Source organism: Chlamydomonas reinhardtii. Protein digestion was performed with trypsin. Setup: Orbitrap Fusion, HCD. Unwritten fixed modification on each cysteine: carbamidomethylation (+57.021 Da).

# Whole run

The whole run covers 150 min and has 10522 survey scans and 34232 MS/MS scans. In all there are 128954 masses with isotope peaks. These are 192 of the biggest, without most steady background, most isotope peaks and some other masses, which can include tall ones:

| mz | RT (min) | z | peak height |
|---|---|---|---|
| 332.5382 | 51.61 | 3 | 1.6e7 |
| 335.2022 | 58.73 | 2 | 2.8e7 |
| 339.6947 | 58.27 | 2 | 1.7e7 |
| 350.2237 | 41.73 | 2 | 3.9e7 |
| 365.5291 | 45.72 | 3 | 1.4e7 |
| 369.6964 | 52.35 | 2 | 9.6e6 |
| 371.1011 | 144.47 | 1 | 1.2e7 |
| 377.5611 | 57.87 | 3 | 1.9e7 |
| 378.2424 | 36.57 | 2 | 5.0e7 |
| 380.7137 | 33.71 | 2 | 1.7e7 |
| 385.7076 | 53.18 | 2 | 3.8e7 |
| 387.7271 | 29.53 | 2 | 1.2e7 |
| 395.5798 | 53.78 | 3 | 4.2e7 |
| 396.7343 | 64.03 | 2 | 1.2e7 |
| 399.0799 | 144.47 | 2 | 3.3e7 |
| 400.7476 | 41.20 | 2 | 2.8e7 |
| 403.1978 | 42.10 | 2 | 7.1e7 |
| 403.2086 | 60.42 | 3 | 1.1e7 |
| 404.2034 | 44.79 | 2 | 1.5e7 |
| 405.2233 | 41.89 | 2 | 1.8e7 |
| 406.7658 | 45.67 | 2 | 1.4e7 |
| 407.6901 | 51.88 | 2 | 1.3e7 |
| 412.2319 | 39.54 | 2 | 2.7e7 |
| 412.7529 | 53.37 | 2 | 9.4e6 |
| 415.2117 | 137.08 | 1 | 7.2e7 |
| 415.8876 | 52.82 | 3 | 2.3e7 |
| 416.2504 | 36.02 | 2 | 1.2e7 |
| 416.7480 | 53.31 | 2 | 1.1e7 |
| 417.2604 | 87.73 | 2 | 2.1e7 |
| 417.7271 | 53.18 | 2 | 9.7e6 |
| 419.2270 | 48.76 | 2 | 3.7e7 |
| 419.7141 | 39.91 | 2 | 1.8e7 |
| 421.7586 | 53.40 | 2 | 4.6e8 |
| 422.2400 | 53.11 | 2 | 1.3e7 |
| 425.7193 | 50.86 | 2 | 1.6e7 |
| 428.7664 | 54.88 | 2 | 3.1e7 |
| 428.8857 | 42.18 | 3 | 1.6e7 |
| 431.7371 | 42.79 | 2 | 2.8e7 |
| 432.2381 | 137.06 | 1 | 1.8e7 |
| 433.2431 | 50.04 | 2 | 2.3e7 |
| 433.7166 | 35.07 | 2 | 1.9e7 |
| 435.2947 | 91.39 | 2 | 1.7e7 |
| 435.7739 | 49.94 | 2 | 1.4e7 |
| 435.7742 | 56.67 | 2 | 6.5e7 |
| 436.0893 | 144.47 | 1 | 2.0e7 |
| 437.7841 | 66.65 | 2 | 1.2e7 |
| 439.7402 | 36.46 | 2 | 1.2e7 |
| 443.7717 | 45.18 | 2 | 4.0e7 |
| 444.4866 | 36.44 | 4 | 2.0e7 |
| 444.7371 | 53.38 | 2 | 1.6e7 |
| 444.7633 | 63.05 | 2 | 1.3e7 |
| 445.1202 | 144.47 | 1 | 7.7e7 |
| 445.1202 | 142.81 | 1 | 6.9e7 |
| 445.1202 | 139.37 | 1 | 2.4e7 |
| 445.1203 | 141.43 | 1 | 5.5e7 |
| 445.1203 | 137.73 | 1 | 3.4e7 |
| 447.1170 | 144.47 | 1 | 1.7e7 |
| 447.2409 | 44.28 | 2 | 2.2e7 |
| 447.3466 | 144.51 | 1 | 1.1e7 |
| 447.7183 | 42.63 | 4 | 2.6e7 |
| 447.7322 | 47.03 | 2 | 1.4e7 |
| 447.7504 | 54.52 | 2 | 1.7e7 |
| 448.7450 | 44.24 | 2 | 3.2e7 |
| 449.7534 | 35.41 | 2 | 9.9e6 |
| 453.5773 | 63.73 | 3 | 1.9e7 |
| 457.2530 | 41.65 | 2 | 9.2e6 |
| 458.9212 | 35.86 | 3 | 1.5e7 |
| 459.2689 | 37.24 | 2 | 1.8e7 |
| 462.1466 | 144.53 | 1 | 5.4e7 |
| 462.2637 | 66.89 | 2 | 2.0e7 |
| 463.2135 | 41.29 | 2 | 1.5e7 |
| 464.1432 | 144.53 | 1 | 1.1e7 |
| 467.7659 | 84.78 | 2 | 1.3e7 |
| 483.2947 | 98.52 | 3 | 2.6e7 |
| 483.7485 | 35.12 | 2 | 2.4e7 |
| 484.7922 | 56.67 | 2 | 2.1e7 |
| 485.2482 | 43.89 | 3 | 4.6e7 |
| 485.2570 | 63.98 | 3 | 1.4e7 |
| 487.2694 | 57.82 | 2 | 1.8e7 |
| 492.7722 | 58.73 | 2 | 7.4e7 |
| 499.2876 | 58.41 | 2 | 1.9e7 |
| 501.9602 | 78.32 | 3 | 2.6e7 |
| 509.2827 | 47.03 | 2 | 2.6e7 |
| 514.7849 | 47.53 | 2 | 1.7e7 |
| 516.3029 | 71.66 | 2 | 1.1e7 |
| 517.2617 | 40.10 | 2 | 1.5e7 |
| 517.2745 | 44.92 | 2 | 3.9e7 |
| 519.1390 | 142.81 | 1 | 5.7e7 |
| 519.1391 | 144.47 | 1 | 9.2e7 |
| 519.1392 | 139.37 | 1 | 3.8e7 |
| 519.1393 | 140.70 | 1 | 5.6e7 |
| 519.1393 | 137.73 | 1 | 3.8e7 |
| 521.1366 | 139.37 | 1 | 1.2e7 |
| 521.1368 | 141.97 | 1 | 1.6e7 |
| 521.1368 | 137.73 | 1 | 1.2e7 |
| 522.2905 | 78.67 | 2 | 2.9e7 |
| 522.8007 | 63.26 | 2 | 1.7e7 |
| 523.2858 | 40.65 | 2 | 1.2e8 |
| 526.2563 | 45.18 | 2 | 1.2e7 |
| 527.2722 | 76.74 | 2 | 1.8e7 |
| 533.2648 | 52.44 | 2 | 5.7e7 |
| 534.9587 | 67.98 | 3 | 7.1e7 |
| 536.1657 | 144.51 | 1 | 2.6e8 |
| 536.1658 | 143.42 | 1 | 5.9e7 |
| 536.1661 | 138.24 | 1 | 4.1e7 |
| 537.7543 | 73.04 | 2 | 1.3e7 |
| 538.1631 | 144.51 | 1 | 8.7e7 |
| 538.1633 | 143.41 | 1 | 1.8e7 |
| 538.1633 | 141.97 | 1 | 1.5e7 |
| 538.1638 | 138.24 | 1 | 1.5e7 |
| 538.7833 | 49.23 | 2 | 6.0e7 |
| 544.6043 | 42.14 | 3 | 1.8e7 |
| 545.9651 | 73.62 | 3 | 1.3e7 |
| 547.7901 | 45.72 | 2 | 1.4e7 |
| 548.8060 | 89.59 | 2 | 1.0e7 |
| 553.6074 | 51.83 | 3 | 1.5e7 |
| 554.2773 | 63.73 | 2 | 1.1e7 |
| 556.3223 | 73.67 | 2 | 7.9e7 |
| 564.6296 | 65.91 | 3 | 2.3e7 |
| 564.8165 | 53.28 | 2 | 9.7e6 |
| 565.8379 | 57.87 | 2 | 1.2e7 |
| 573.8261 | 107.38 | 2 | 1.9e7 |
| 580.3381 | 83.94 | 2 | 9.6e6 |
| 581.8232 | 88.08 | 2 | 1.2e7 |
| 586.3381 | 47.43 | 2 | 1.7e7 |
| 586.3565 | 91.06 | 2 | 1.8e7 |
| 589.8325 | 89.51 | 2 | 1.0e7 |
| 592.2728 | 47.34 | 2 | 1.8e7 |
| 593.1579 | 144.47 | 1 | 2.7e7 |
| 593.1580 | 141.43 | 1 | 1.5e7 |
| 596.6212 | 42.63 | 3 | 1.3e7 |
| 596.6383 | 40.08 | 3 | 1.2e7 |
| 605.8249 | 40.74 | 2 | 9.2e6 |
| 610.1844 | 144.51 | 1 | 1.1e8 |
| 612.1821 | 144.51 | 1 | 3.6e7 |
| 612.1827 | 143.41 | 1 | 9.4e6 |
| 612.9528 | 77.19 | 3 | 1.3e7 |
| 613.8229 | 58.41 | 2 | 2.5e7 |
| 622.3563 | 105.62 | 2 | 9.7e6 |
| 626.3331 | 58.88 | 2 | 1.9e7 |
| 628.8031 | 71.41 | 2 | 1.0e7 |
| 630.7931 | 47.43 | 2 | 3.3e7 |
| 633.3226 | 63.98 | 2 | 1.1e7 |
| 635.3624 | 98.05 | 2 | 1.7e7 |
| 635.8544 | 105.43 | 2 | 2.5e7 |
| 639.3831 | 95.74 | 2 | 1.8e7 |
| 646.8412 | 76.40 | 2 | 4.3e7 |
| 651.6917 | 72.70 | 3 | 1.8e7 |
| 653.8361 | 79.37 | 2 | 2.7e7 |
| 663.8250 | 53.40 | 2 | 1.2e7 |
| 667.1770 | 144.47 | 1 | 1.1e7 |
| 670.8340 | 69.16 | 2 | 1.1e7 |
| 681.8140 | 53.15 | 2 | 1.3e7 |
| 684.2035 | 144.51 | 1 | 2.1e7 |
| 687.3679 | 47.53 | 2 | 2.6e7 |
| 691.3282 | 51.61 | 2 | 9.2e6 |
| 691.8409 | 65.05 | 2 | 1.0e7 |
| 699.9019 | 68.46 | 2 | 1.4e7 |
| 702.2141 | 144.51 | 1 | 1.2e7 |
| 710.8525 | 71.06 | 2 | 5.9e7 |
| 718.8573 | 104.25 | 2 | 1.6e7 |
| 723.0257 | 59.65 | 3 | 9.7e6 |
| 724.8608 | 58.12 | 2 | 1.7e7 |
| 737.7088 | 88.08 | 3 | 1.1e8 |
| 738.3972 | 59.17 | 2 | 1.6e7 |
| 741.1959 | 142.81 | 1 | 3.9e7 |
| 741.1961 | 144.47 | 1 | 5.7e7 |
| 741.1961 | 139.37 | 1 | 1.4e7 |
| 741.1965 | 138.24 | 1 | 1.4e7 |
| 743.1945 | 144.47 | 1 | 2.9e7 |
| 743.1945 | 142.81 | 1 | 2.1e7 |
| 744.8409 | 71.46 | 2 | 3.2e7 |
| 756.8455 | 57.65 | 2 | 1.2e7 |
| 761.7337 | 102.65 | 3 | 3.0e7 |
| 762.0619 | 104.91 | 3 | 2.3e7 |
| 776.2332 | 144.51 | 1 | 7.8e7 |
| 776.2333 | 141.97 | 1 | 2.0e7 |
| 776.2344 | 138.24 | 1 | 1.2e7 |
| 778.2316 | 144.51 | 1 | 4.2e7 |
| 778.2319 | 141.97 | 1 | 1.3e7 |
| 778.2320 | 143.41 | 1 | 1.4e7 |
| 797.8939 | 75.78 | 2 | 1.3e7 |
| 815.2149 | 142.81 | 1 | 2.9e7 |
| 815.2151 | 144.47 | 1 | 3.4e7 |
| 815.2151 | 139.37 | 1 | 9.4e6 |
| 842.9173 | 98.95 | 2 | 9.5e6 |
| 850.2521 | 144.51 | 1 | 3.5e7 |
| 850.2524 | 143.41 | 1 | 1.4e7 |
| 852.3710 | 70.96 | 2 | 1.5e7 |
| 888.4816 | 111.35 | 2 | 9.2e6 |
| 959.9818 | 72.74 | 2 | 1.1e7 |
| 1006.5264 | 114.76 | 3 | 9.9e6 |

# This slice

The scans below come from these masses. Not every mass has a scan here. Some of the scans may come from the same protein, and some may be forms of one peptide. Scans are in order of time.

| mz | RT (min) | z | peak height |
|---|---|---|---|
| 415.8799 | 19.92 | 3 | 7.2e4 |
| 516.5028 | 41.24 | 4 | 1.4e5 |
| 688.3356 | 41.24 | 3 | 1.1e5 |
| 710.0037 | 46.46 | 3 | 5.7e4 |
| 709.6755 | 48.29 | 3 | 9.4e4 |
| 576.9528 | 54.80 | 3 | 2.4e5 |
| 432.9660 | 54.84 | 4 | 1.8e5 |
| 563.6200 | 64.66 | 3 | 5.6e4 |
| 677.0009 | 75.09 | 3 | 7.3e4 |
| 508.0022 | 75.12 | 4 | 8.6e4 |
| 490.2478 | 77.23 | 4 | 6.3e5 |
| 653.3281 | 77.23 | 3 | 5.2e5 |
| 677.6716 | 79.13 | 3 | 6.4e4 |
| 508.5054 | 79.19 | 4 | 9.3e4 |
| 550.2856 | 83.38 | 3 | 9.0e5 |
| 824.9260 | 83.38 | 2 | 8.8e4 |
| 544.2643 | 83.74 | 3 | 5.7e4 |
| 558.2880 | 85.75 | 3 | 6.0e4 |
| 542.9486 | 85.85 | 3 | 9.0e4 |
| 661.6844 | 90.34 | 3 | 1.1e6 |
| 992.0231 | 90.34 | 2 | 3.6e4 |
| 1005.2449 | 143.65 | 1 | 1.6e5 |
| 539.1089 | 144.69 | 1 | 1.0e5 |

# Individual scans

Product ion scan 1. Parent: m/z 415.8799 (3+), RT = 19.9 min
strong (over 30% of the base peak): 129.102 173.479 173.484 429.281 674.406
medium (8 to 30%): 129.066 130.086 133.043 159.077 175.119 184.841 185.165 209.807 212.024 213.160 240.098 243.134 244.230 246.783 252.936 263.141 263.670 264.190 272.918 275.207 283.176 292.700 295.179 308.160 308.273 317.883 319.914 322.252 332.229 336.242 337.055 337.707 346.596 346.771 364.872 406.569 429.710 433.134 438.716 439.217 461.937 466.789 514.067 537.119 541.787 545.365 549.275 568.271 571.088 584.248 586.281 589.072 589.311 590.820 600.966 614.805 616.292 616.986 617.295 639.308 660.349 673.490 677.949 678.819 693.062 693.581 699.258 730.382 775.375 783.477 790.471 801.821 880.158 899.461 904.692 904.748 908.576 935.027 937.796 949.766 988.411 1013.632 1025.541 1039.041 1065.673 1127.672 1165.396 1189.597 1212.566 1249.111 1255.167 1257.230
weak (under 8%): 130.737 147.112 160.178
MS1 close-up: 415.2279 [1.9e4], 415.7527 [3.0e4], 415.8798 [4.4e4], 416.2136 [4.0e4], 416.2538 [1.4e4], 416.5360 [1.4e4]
Best match: QQITDACPGKK, 99%
Ions assigned: 147.112 y1 | 275.207 y2 | 332.229 y3 | 429.281 y4 | 589.311 y5 | 660.349 y6 | 775.375 y7 | 438.716 y8^2 | 586.281 b5 | 129.102 y1-H2O | 130.086 y1-NH3 | 429.710 y8-H2O^2 | 240.098 b2-NH3 | 568.271 b5-H2O | 639.308 b6-H2O | 133.043 immonium C(cam) | 439.217 y8^2+i

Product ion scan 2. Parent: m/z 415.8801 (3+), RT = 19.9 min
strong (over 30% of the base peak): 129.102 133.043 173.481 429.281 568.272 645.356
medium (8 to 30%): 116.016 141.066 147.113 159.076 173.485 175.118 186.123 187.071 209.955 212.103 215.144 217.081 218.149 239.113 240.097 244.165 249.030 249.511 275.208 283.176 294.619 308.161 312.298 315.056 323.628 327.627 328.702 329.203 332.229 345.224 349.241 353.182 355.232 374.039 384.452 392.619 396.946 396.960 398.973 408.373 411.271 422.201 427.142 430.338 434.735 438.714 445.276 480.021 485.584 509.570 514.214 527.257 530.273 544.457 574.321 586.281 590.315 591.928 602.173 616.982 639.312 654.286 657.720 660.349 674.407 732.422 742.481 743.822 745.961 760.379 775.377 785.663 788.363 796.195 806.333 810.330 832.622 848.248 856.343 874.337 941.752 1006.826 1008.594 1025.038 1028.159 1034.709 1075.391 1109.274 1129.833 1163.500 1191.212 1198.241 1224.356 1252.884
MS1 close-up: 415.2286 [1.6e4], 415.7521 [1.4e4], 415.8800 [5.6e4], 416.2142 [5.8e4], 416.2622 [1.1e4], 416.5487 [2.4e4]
The same precursor as scan 1 and at about the same time. Recurring here: scan 1's b5, y1, y2, y3, y4, y6, y7 and y8^2.
Best match: QQITDACPGKK, 99%
Ions assigned: 147.113 y1 | 275.208 y2 | 332.229 y3 | 429.281 y4 | 215.144 y4^2 | 660.349 y6 | 775.377 y7 | 438.714 y8^2 | 586.281 b5 | 129.102 y1-H2O | 411.271 y4-H2O | 239.113 b2-H2O | 240.097 b2-NH3 | 353.182 b3-NH3 | 568.272 b5-H2O | 639.312 b6-H2O | 283.176 internal-PGK | 133.043 immonium C(cam)

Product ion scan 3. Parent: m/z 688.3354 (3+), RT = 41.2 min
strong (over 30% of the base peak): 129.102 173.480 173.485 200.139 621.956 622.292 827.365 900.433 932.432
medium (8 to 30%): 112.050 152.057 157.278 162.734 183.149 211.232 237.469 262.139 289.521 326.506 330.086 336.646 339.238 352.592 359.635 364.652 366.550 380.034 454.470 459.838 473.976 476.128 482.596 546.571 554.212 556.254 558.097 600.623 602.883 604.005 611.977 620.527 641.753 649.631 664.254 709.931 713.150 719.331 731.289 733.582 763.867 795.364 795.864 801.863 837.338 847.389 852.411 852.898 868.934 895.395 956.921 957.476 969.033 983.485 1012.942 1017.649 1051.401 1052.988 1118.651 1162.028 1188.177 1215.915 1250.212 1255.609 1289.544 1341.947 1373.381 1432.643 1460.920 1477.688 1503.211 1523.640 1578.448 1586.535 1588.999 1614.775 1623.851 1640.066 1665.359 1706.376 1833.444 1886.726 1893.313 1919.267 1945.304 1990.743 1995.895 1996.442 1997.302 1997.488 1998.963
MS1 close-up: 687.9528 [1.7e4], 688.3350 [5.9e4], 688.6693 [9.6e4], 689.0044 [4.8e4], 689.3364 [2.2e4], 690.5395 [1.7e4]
Best match: AKPIGVM(ox)QM(ox)LDQGERDDK, 90%
Ions assigned: 262.139 y2 | 719.331 y6 | 847.389 y7 | 827.365 y14^2 | 932.432 y16^2 | 621.956 y16^3 | 200.139 b2 | 129.102 y1-H2O | 795.364 y14-CH4SO^2 | 900.433 y16-CH4SO^2 | 622.292 y16^3+i

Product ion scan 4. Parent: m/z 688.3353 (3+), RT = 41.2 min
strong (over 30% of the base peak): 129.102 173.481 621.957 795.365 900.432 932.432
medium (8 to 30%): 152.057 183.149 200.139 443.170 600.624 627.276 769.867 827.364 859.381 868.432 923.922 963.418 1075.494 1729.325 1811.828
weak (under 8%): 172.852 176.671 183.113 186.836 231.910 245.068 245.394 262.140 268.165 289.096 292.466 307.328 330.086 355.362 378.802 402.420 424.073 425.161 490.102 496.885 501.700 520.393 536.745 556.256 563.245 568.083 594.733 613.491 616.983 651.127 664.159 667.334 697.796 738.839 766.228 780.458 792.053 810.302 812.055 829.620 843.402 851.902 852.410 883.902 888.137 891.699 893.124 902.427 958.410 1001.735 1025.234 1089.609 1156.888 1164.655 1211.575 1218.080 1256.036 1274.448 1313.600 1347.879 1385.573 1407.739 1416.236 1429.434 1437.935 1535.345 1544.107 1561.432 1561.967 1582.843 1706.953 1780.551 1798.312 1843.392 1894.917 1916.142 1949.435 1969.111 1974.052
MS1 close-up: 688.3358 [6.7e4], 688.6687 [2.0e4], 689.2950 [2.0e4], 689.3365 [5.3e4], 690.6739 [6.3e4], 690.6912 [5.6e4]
The same precursor as scan 3 and at about the same time. The peaks in common include scan 3's b2, y2, y14^2, y16^2 and y16^3.
Best match: AKPIGVM(ox)QM(ox)LDQGERDDK, 90%
Ions assigned: 262.140 y2 | 1075.494 y9 | 827.364 y14^2 | 883.902 y15^2 | 932.432 y16^2 | 621.957 y16^3 | 200.139 b2 | 129.102 y1-H2O | 795.365 y14-CH4SO^2 | 851.902 y15-CH4SO^2 | 900.432 y16-CH4SO^2 | 923.922 y16-NH3^2 | 183.113 b2-NH3 | 852.410 y15-CH4SO^2+i

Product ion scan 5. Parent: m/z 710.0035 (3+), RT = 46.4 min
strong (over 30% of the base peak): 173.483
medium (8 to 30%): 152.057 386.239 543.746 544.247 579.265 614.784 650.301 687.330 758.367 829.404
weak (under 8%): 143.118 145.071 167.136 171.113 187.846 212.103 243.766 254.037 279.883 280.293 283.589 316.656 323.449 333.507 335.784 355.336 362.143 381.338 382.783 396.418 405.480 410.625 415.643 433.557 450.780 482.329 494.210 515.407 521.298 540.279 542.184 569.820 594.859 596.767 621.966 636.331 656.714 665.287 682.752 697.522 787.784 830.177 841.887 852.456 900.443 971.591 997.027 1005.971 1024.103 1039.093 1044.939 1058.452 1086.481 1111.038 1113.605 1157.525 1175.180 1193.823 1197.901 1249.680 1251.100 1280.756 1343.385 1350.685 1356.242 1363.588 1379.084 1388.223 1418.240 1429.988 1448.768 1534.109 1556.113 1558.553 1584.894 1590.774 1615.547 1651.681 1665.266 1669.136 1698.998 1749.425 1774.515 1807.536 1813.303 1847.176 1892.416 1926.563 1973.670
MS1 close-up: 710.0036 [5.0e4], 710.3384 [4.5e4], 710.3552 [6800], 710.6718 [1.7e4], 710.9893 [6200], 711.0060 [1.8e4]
Best match: AVAGVHDSAYDAAAAAN(deam)GEPAAK, 85%
Ions assigned: 386.239 y4 | 687.330 y7 | 758.367 y8 | 829.404 y9 | 900.443 y10 | 171.113 b2 | 1086.481 b11 | 543.746 b11^2 | 1157.525 b12 | 579.265 b12^2 | 614.784 b13^2 | 650.301 b14^2 | 143.118 a2

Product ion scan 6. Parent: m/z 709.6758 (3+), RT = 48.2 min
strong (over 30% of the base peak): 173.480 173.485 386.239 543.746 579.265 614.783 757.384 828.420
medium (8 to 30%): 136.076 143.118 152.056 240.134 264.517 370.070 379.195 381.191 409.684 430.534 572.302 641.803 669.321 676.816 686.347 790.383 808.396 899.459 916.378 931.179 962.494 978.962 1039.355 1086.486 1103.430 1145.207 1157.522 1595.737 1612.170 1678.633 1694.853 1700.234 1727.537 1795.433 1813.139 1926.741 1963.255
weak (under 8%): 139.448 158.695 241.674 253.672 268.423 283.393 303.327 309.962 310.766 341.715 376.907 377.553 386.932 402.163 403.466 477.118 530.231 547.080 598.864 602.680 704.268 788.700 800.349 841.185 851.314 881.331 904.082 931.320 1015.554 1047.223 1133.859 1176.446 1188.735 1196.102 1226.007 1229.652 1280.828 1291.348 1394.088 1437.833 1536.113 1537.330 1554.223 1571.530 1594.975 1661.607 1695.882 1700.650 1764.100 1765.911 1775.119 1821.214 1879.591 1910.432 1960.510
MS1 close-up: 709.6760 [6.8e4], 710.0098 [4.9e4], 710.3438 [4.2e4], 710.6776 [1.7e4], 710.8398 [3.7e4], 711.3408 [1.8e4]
Relative to scan 5, the neutral mass is about 0.98 Da lighter. Recurring here: scan 5's b11, b11^2, b12, b12^2, b13^2 and y4. Shifted by that mass: that scan's y7 to 686.347, y8 to 757.384, y9 to 828.420, y10 to 899.459.
Best match: AVAGVHDSAYDAAAAANGEPAAK, 90%
Ions assigned: 386.239 y4 | 572.302 y6 | 686.347 y7 | 757.384 y8 | 379.195 y8^2 | 828.420 y9 | 899.459 y10 | 978.962 y21^2 | 808.396 b9 | 1086.486 b11 | 543.746 b11^2 | 1157.522 b12 | 579.265 b12^2 | 614.783 b13^2 | 669.321 y7-NH3 | 790.383 b9-H2O | 676.816 b15-H2O^2 | 143.118 a2 | 240.134 internal-PAA | 136.076 immonium Y

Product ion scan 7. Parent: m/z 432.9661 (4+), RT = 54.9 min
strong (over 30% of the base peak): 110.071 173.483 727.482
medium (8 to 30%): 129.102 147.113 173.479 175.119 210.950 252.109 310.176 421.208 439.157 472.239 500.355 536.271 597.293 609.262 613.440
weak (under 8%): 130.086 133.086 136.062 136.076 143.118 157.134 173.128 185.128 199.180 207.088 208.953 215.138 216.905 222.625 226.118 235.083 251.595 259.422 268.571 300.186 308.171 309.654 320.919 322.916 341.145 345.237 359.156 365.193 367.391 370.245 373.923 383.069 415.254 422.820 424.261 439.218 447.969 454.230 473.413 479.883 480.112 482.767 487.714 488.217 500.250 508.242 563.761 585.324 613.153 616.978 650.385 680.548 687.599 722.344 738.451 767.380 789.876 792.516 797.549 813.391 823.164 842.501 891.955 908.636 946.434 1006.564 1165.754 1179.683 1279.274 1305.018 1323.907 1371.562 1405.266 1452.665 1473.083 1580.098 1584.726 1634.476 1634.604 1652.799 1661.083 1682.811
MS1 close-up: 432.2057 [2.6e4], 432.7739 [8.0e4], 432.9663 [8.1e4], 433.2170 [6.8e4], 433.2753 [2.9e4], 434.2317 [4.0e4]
Best match: DDKLIAVHADDPEYK, 99%
Ions assigned: 147.113 y1 | 310.176 y2 | 439.218 y3 | 536.271 y4 | 487.714 y8^2 | 359.156 b3 | 472.239 b4 | 585.324 b5 | 597.293 b11^2 | 129.102 y1-H2O | 130.086 y1-NH3 | 421.208 y3-H2O | 563.761 y10-H2O^2 | 341.145 b3-H2O | 454.230 b4-H2O | 308.171 internal-AVH | 439.157 internal-HADD | 110.071 immonium H | 136.076 immonium Y | 488.217 y8^2+i
Likely also present: HNLIVLR/2 at m/z 432.77, with 175.119 y1 | 252.109 b2 | 365.193 b3 | 500.355 y4 | 613.440 y5 | 727.482 y6

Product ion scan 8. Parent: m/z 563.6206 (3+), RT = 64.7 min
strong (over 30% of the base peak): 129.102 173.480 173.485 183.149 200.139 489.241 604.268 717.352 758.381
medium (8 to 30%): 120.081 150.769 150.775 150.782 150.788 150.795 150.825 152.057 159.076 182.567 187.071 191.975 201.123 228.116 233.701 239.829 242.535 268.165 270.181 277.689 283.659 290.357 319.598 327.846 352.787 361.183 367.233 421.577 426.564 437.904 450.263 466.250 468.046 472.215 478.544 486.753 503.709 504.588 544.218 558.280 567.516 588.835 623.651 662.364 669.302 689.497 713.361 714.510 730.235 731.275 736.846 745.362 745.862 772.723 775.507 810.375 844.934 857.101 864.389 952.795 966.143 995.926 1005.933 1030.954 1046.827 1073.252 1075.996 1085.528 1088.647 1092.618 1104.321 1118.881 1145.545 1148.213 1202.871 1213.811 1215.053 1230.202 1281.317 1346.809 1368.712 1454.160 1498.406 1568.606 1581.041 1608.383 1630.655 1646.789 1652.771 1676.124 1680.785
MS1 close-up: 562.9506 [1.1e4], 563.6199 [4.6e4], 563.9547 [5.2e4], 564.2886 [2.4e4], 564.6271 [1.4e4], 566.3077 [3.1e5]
Best match: AKPIGVMQM(ox)LDQGER, 85%
Ions assigned: 361.183 y3 | 489.241 y4 | 604.268 y5 | 717.352 y6 | 864.389 y7 | 745.362 y13^2 | 200.139 b2 | 486.753 b9^2 | 472.215 y4-NH3 | 713.361 y13-CH4SO^2 | 736.846 y13-NH3^2 | 745.862 y13^2+i

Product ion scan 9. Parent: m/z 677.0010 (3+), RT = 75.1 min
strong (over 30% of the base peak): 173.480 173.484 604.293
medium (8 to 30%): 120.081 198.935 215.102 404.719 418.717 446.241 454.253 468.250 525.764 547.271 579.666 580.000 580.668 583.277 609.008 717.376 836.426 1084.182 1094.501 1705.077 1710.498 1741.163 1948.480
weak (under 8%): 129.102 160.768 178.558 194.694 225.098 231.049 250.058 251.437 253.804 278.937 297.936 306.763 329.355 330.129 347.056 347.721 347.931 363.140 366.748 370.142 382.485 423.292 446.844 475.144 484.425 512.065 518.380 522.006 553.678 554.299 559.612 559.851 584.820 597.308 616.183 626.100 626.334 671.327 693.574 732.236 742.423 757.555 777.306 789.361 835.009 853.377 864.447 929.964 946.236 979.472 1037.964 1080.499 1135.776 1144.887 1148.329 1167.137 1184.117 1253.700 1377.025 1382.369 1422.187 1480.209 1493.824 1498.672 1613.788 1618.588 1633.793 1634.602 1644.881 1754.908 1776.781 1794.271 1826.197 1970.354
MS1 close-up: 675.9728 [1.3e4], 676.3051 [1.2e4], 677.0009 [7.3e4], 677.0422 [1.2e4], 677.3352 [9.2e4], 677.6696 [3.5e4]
Best match: NEHKEVVVDDFLGAEEAK, 90%
Ions assigned: 547.271 y5 | 604.293 y6 | 717.376 y7 | 864.447 y8 | 979.472 y9 | 1094.501 y10 | 836.426 b7 | 418.717 b7^2 | 468.250 b8^2 | 525.764 b9^2 | 583.277 b10^2 | 129.102 y1-H2O | 363.140 b3-H2O | 671.327 precursor-NH3^3 | 330.129 internal-VDD | 120.081 immonium F

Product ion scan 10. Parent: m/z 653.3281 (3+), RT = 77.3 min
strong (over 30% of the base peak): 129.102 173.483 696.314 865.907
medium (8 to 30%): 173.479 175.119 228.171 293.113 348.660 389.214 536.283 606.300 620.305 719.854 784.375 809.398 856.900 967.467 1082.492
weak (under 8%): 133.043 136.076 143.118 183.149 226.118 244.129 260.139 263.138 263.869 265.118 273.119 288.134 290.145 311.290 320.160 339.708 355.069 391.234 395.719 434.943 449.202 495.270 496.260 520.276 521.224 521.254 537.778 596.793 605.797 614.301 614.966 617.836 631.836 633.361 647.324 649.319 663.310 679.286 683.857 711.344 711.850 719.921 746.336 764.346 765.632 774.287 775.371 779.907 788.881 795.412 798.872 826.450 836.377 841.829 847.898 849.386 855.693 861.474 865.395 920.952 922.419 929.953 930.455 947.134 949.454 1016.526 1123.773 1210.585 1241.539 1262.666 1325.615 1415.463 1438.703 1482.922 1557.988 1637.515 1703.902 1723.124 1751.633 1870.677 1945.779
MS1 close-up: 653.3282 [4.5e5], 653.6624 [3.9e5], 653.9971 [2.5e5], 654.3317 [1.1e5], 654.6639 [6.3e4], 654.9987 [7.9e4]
Best match: VKYELDKDTGLCFVDR, 99%
Ions assigned: 175.119 y1 | 290.145 y2 | 389.214 y3 | 536.283 y4 | 696.314 y5 | 348.660 y5^2 | 809.398 y6 | 967.467 y8 | 1082.492 y9 | 1210.585 y10 | 605.797 y10^2 | 1325.615 y11 | 663.310 y11^2 | 1438.703 y12 | 719.854 y12^2 | 784.375 y13^2 | 865.907 y14^2 | 929.953 y15^2 | 620.305 y15^3 | 228.171 b2 | 391.234 b3 | 520.276 b4 | 633.361 b5 | 496.260 b8^2 | 1262.666 b11 | 631.836 b11^2 | 711.850 b12^2 | 273.119 y2-NH3 | 679.286 y5-NH3 | 849.386 y7-NH3 | 949.454 y8-H2O | 596.793 y10-H2O^2 | 711.344 y12-NH3^2 | 775.371 y13-H2O^2 | 856.900 y14-H2O^2 | 920.952 y15-H2O^2 | 537.778 b9-H2O^2 | 647.324 precursor-H2O^3 | 244.129 internal-DK | 265.118 internal-YE-CO | 293.113 internal-YE | 521.224 internal-YELD | 133.043 immonium C(cam) | 136.076 immonium Y | 606.300 y10^2+i | 930.455 y15^2+i

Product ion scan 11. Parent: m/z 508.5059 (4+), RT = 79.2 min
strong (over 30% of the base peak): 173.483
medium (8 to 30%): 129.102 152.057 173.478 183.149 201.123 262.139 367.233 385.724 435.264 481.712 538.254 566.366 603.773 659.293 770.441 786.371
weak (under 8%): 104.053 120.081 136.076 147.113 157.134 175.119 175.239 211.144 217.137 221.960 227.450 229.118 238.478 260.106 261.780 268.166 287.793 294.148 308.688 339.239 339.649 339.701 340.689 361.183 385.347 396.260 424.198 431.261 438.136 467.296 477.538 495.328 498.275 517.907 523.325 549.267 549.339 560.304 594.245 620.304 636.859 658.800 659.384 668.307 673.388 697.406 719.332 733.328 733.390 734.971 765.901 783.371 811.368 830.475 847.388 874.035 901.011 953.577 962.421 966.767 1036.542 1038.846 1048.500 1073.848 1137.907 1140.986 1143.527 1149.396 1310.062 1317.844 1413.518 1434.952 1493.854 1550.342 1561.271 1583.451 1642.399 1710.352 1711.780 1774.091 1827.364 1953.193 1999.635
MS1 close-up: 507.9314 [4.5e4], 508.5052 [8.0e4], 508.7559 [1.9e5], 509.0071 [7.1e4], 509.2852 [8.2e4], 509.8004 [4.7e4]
Compared with scan 3, this peptide measures about 31.99 Da lighter. Recurring here: scan 3's y2, y6 and y7. Shifted by that mass, divided by the ion's charge: scan 3's y14^2 to 811.368.
Best match: AKPIGVMQMLDQGERDDK, 99%
Ions assigned: 147.113 y1 | 262.139 y2 | 719.332 y6 | 847.388 y7 | 424.198 y7^2 | 962.421 y8 | 481.712 y8^2 | 538.254 y9^2 | 603.773 y10^2 | 733.328 y12^2 | 811.368 y14^2 | 467.296 b5 | 566.366 b6 | 697.406 b7 | 129.102 y1-H2O | 658.800 y11-H2O^2 | 659.293 y11-NH3^2 | 549.339 b6-NH3 | 268.166 internal-PIG | 339.239 internal-KPI | 367.233 internal-PIGV | 396.260 internal-KPIG | 498.275 internal-PIGVM | 104.053 immonium M

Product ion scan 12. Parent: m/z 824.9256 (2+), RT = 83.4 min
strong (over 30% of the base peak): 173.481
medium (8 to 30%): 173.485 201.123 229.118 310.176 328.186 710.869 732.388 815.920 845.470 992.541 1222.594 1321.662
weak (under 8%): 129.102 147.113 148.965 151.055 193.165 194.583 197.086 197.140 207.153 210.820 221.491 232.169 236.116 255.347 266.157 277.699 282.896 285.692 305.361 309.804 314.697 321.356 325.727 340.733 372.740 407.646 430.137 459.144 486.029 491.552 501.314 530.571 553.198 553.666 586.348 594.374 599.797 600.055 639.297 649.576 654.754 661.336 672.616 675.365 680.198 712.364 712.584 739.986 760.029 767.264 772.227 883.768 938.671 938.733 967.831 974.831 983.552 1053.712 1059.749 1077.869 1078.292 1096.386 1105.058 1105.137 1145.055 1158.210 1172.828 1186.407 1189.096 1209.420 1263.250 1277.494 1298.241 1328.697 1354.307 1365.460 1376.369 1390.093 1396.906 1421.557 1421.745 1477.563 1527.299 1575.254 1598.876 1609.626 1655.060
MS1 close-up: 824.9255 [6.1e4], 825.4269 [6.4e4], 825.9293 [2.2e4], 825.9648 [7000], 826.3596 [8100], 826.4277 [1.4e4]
Best match: EVVVDDFLGAEEAKK, 99%
Ions assigned: 147.113 y1 | 675.365 y6 | 732.388 y7 | 845.470 y8 | 992.541 y9 | 1222.594 y11 | 1321.662 y12 | 661.336 y12^2 | 710.869 y13^2 | 229.118 b2 | 328.186 b3 | 129.102 y1-H2O | 310.176 b3-H2O | 639.297 b6-H2O | 201.123 a2 | 815.920 precursor-H2O^2

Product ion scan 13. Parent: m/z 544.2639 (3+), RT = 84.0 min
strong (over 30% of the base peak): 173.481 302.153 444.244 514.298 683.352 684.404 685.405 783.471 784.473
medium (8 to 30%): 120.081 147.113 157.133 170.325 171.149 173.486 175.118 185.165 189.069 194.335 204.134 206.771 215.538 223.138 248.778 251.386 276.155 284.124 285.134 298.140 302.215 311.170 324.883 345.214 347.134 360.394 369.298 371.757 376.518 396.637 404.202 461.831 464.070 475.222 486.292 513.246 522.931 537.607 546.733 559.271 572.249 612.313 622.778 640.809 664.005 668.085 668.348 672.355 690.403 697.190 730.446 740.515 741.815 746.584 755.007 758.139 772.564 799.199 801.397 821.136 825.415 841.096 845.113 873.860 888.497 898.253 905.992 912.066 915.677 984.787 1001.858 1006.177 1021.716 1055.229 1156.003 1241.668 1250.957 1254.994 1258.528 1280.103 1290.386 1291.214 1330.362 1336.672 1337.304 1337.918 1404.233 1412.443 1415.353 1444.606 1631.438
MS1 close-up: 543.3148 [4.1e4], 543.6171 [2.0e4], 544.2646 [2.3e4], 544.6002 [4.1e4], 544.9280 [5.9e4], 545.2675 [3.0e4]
Best match: HFLDVAM(ox)EIDPAEK, 99%
Ions assigned: 147.113 y1 | 276.155 y2 | 444.244 y4 | 559.271 y5 | 672.355 y6 | 801.397 y7 | 285.134 b2 | 513.246 b4 | 612.313 b5 | 683.352 b6 | 522.931 precursor-CH4SO^3 | 120.081 immonium F
Likely also present: MGIVGLPNVGK/2 at m/z 542.81, with 189.069 b2 | 204.134 y2 | 302.153 b3 | 514.298 y5 | 684.404 y7 | 783.471 y8

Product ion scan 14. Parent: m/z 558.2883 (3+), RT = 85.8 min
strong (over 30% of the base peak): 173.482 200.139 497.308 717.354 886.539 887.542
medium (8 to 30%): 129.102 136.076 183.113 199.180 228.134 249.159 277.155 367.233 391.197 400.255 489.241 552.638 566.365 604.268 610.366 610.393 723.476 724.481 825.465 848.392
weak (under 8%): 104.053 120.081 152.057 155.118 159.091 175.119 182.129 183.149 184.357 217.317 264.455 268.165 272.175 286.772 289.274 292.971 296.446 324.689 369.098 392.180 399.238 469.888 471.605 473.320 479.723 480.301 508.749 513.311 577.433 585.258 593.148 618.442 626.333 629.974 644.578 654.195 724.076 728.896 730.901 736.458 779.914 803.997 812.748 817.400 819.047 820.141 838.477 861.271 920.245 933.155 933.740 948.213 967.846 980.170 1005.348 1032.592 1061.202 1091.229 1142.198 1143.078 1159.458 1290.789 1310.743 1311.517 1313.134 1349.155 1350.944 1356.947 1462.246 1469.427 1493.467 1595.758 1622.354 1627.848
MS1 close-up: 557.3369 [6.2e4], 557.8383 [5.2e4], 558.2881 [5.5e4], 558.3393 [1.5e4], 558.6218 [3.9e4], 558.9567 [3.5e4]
Against scan 8, this peptide measures about 16.00 Da lighter. Shared peaks include that scan's b2, y4, y5 and y6. Shifted by that mass: scan 8's y7 to 848.392.
Best match: AKPIGVMQMLDQGER, 99%
Ions assigned: 175.119 y1 | 489.241 y4 | 604.268 y5 | 717.354 y6 | 848.392 y7 | 200.139 b2 | 566.365 b6 | 825.465 b8 | 479.723 y8-H2O^2 | 182.129 b2-H2O | 183.113 b2-NH3 | 268.165 internal-PIG | 367.233 internal-PIGV | 626.333 internal-PIGVMQ | 104.053 immonium M
Likely also present: NIYILPPGVK/2 at m/z 557.34, with 228.134 b2 | 391.197 b3 | 400.255 y4 | 497.308 y5 | 610.393 y6 | 723.476 y7 | 886.539 y8

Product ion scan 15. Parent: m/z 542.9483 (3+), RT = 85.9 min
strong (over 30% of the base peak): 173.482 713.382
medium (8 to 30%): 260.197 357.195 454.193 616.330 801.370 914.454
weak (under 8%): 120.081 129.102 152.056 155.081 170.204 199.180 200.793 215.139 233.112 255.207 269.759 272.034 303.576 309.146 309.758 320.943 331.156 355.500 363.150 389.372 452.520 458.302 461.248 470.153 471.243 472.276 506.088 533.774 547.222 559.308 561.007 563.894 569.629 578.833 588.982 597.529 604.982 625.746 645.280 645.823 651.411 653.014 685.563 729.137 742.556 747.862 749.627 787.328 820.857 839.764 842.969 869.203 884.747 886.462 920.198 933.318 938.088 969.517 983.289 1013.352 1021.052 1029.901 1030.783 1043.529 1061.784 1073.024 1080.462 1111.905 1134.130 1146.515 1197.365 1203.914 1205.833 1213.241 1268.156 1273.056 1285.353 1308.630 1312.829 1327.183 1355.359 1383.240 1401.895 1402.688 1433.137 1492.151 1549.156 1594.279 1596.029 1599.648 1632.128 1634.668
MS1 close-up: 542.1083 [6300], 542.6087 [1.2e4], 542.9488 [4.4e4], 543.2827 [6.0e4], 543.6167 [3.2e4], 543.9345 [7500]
Best match: LHSFCVGLPGSPDLK, 99%
Ions assigned: 260.197 y2 | 472.276 y4 | 559.308 y5 | 616.330 y6 | 713.382 y7 | 357.195 y7^2 | 645.280 b5 | 801.370 b7 | 914.454 b8 | 129.102 y1-H2O | 886.462 a8 | 454.193 internal-PGSPD | 120.081 immonium F

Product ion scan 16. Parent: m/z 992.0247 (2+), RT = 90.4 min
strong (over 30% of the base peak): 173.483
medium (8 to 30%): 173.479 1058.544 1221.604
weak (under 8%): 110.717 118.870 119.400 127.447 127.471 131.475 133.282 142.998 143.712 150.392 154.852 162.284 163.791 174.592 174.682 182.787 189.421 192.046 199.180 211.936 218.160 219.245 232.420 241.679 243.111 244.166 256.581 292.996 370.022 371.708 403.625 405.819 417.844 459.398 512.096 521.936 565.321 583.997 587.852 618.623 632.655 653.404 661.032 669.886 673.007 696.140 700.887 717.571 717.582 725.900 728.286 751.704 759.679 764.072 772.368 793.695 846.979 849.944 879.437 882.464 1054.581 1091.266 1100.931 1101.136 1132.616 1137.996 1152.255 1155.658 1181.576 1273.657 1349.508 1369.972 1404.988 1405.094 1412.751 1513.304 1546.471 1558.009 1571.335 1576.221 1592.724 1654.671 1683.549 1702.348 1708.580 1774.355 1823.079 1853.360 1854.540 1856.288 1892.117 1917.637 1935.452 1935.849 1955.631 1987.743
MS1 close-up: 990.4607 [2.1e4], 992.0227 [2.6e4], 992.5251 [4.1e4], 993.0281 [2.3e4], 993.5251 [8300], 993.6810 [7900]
Best match: ILYSSVVYPHNYGFVPK, 90%
Ions assigned: 244.166 y2 | 1058.544 y9 | 1221.604 y10 | 1273.657 b11 | 199.180 a2

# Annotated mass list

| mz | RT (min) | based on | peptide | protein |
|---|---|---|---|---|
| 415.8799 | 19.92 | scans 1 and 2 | QQITDACPGKK | Asparagine synthetase [glutamine-hydrolyzing] (A8JG07) |
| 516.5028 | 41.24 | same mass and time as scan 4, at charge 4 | AKPIGVM(ox)QM(ox)LDQGERDDK | ppa2 |
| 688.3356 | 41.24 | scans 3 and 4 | AKPIGVM(ox)QM(ox)LDQGERDDK | ppa2 |
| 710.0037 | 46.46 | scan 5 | AVAGVHDSAYDAAAAAN(deam)GEPAAK | Asparagine synthetase [glutamine-hydrolyzing] (A8JG07) |
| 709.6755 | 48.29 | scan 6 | AVAGVHDSAYDAAAAANGEPAAK | Asparagine synthetase [glutamine-hydrolyzing] (A8JG07) |
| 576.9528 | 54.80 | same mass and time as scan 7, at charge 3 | DDKLIAVHADDPEYK | ppa2 |
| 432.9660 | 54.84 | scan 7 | DDKLIAVHADDPEYK | ppa2 |
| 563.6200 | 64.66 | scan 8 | AKPIGVMQM(ox)LDQGER | ppa2 |
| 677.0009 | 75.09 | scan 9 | NEHKEVVVDDFLGAEEAK | ppa2 |
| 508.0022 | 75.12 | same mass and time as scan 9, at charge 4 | NEHKEVVVDDFLGAEEAK | ppa2 |
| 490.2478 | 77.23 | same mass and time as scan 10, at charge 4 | VKYELDKDTGLCFVDR | ppa2 |
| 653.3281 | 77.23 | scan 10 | VKYELDKDTGLCFVDR | ppa2 |
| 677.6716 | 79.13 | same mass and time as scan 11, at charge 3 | AKPIGVMQMLDQGERDDK | ppa2 |
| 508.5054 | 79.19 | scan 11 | AKPIGVMQMLDQGERDDK | ppa2 |
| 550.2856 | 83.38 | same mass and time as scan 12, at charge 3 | EVVVDDFLGAEEAKK | ppa2 |
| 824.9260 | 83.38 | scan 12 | EVVVDDFLGAEEAKK | ppa2 |
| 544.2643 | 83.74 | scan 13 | HFLDVAM(ox)EIDPAEK | Asparagine synthetase [glutamine-hydrolyzing] (A8JG07) |
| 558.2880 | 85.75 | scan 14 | AKPIGVMQMLDQGER | ppa2 |
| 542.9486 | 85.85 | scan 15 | LHSFCVGLPGSPDLK | Asparagine synthetase [glutamine-hydrolyzing] (A8JG07) |
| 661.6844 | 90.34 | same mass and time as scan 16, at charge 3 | ILYSSVVYPHNYGFVPK | ppa2 |
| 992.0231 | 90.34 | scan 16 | ILYSSVVYPHNYGFVPK | ppa2 |
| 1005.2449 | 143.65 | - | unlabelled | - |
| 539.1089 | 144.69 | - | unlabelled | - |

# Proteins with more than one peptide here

- Scans 1, 2, 5, 6, 13 and 15: 4 peptides of Asparagine synthetase [glutamine-hydrolyzing] (CHLRE_01g004300v5, A8JG07). These scans cover residues 86-96, 269-283, 409-422 and 552-574 of its 578 residues.
- Scans 3, 4, 7, 8, 9, 10, 11, 12, 14 and 16: 7 peptides of Soluble inorganic pyrophosphatase 2 (ppa2, Q949J1). These scans cover residues 37-69, 96-125 and 151-169 of its 192 residues.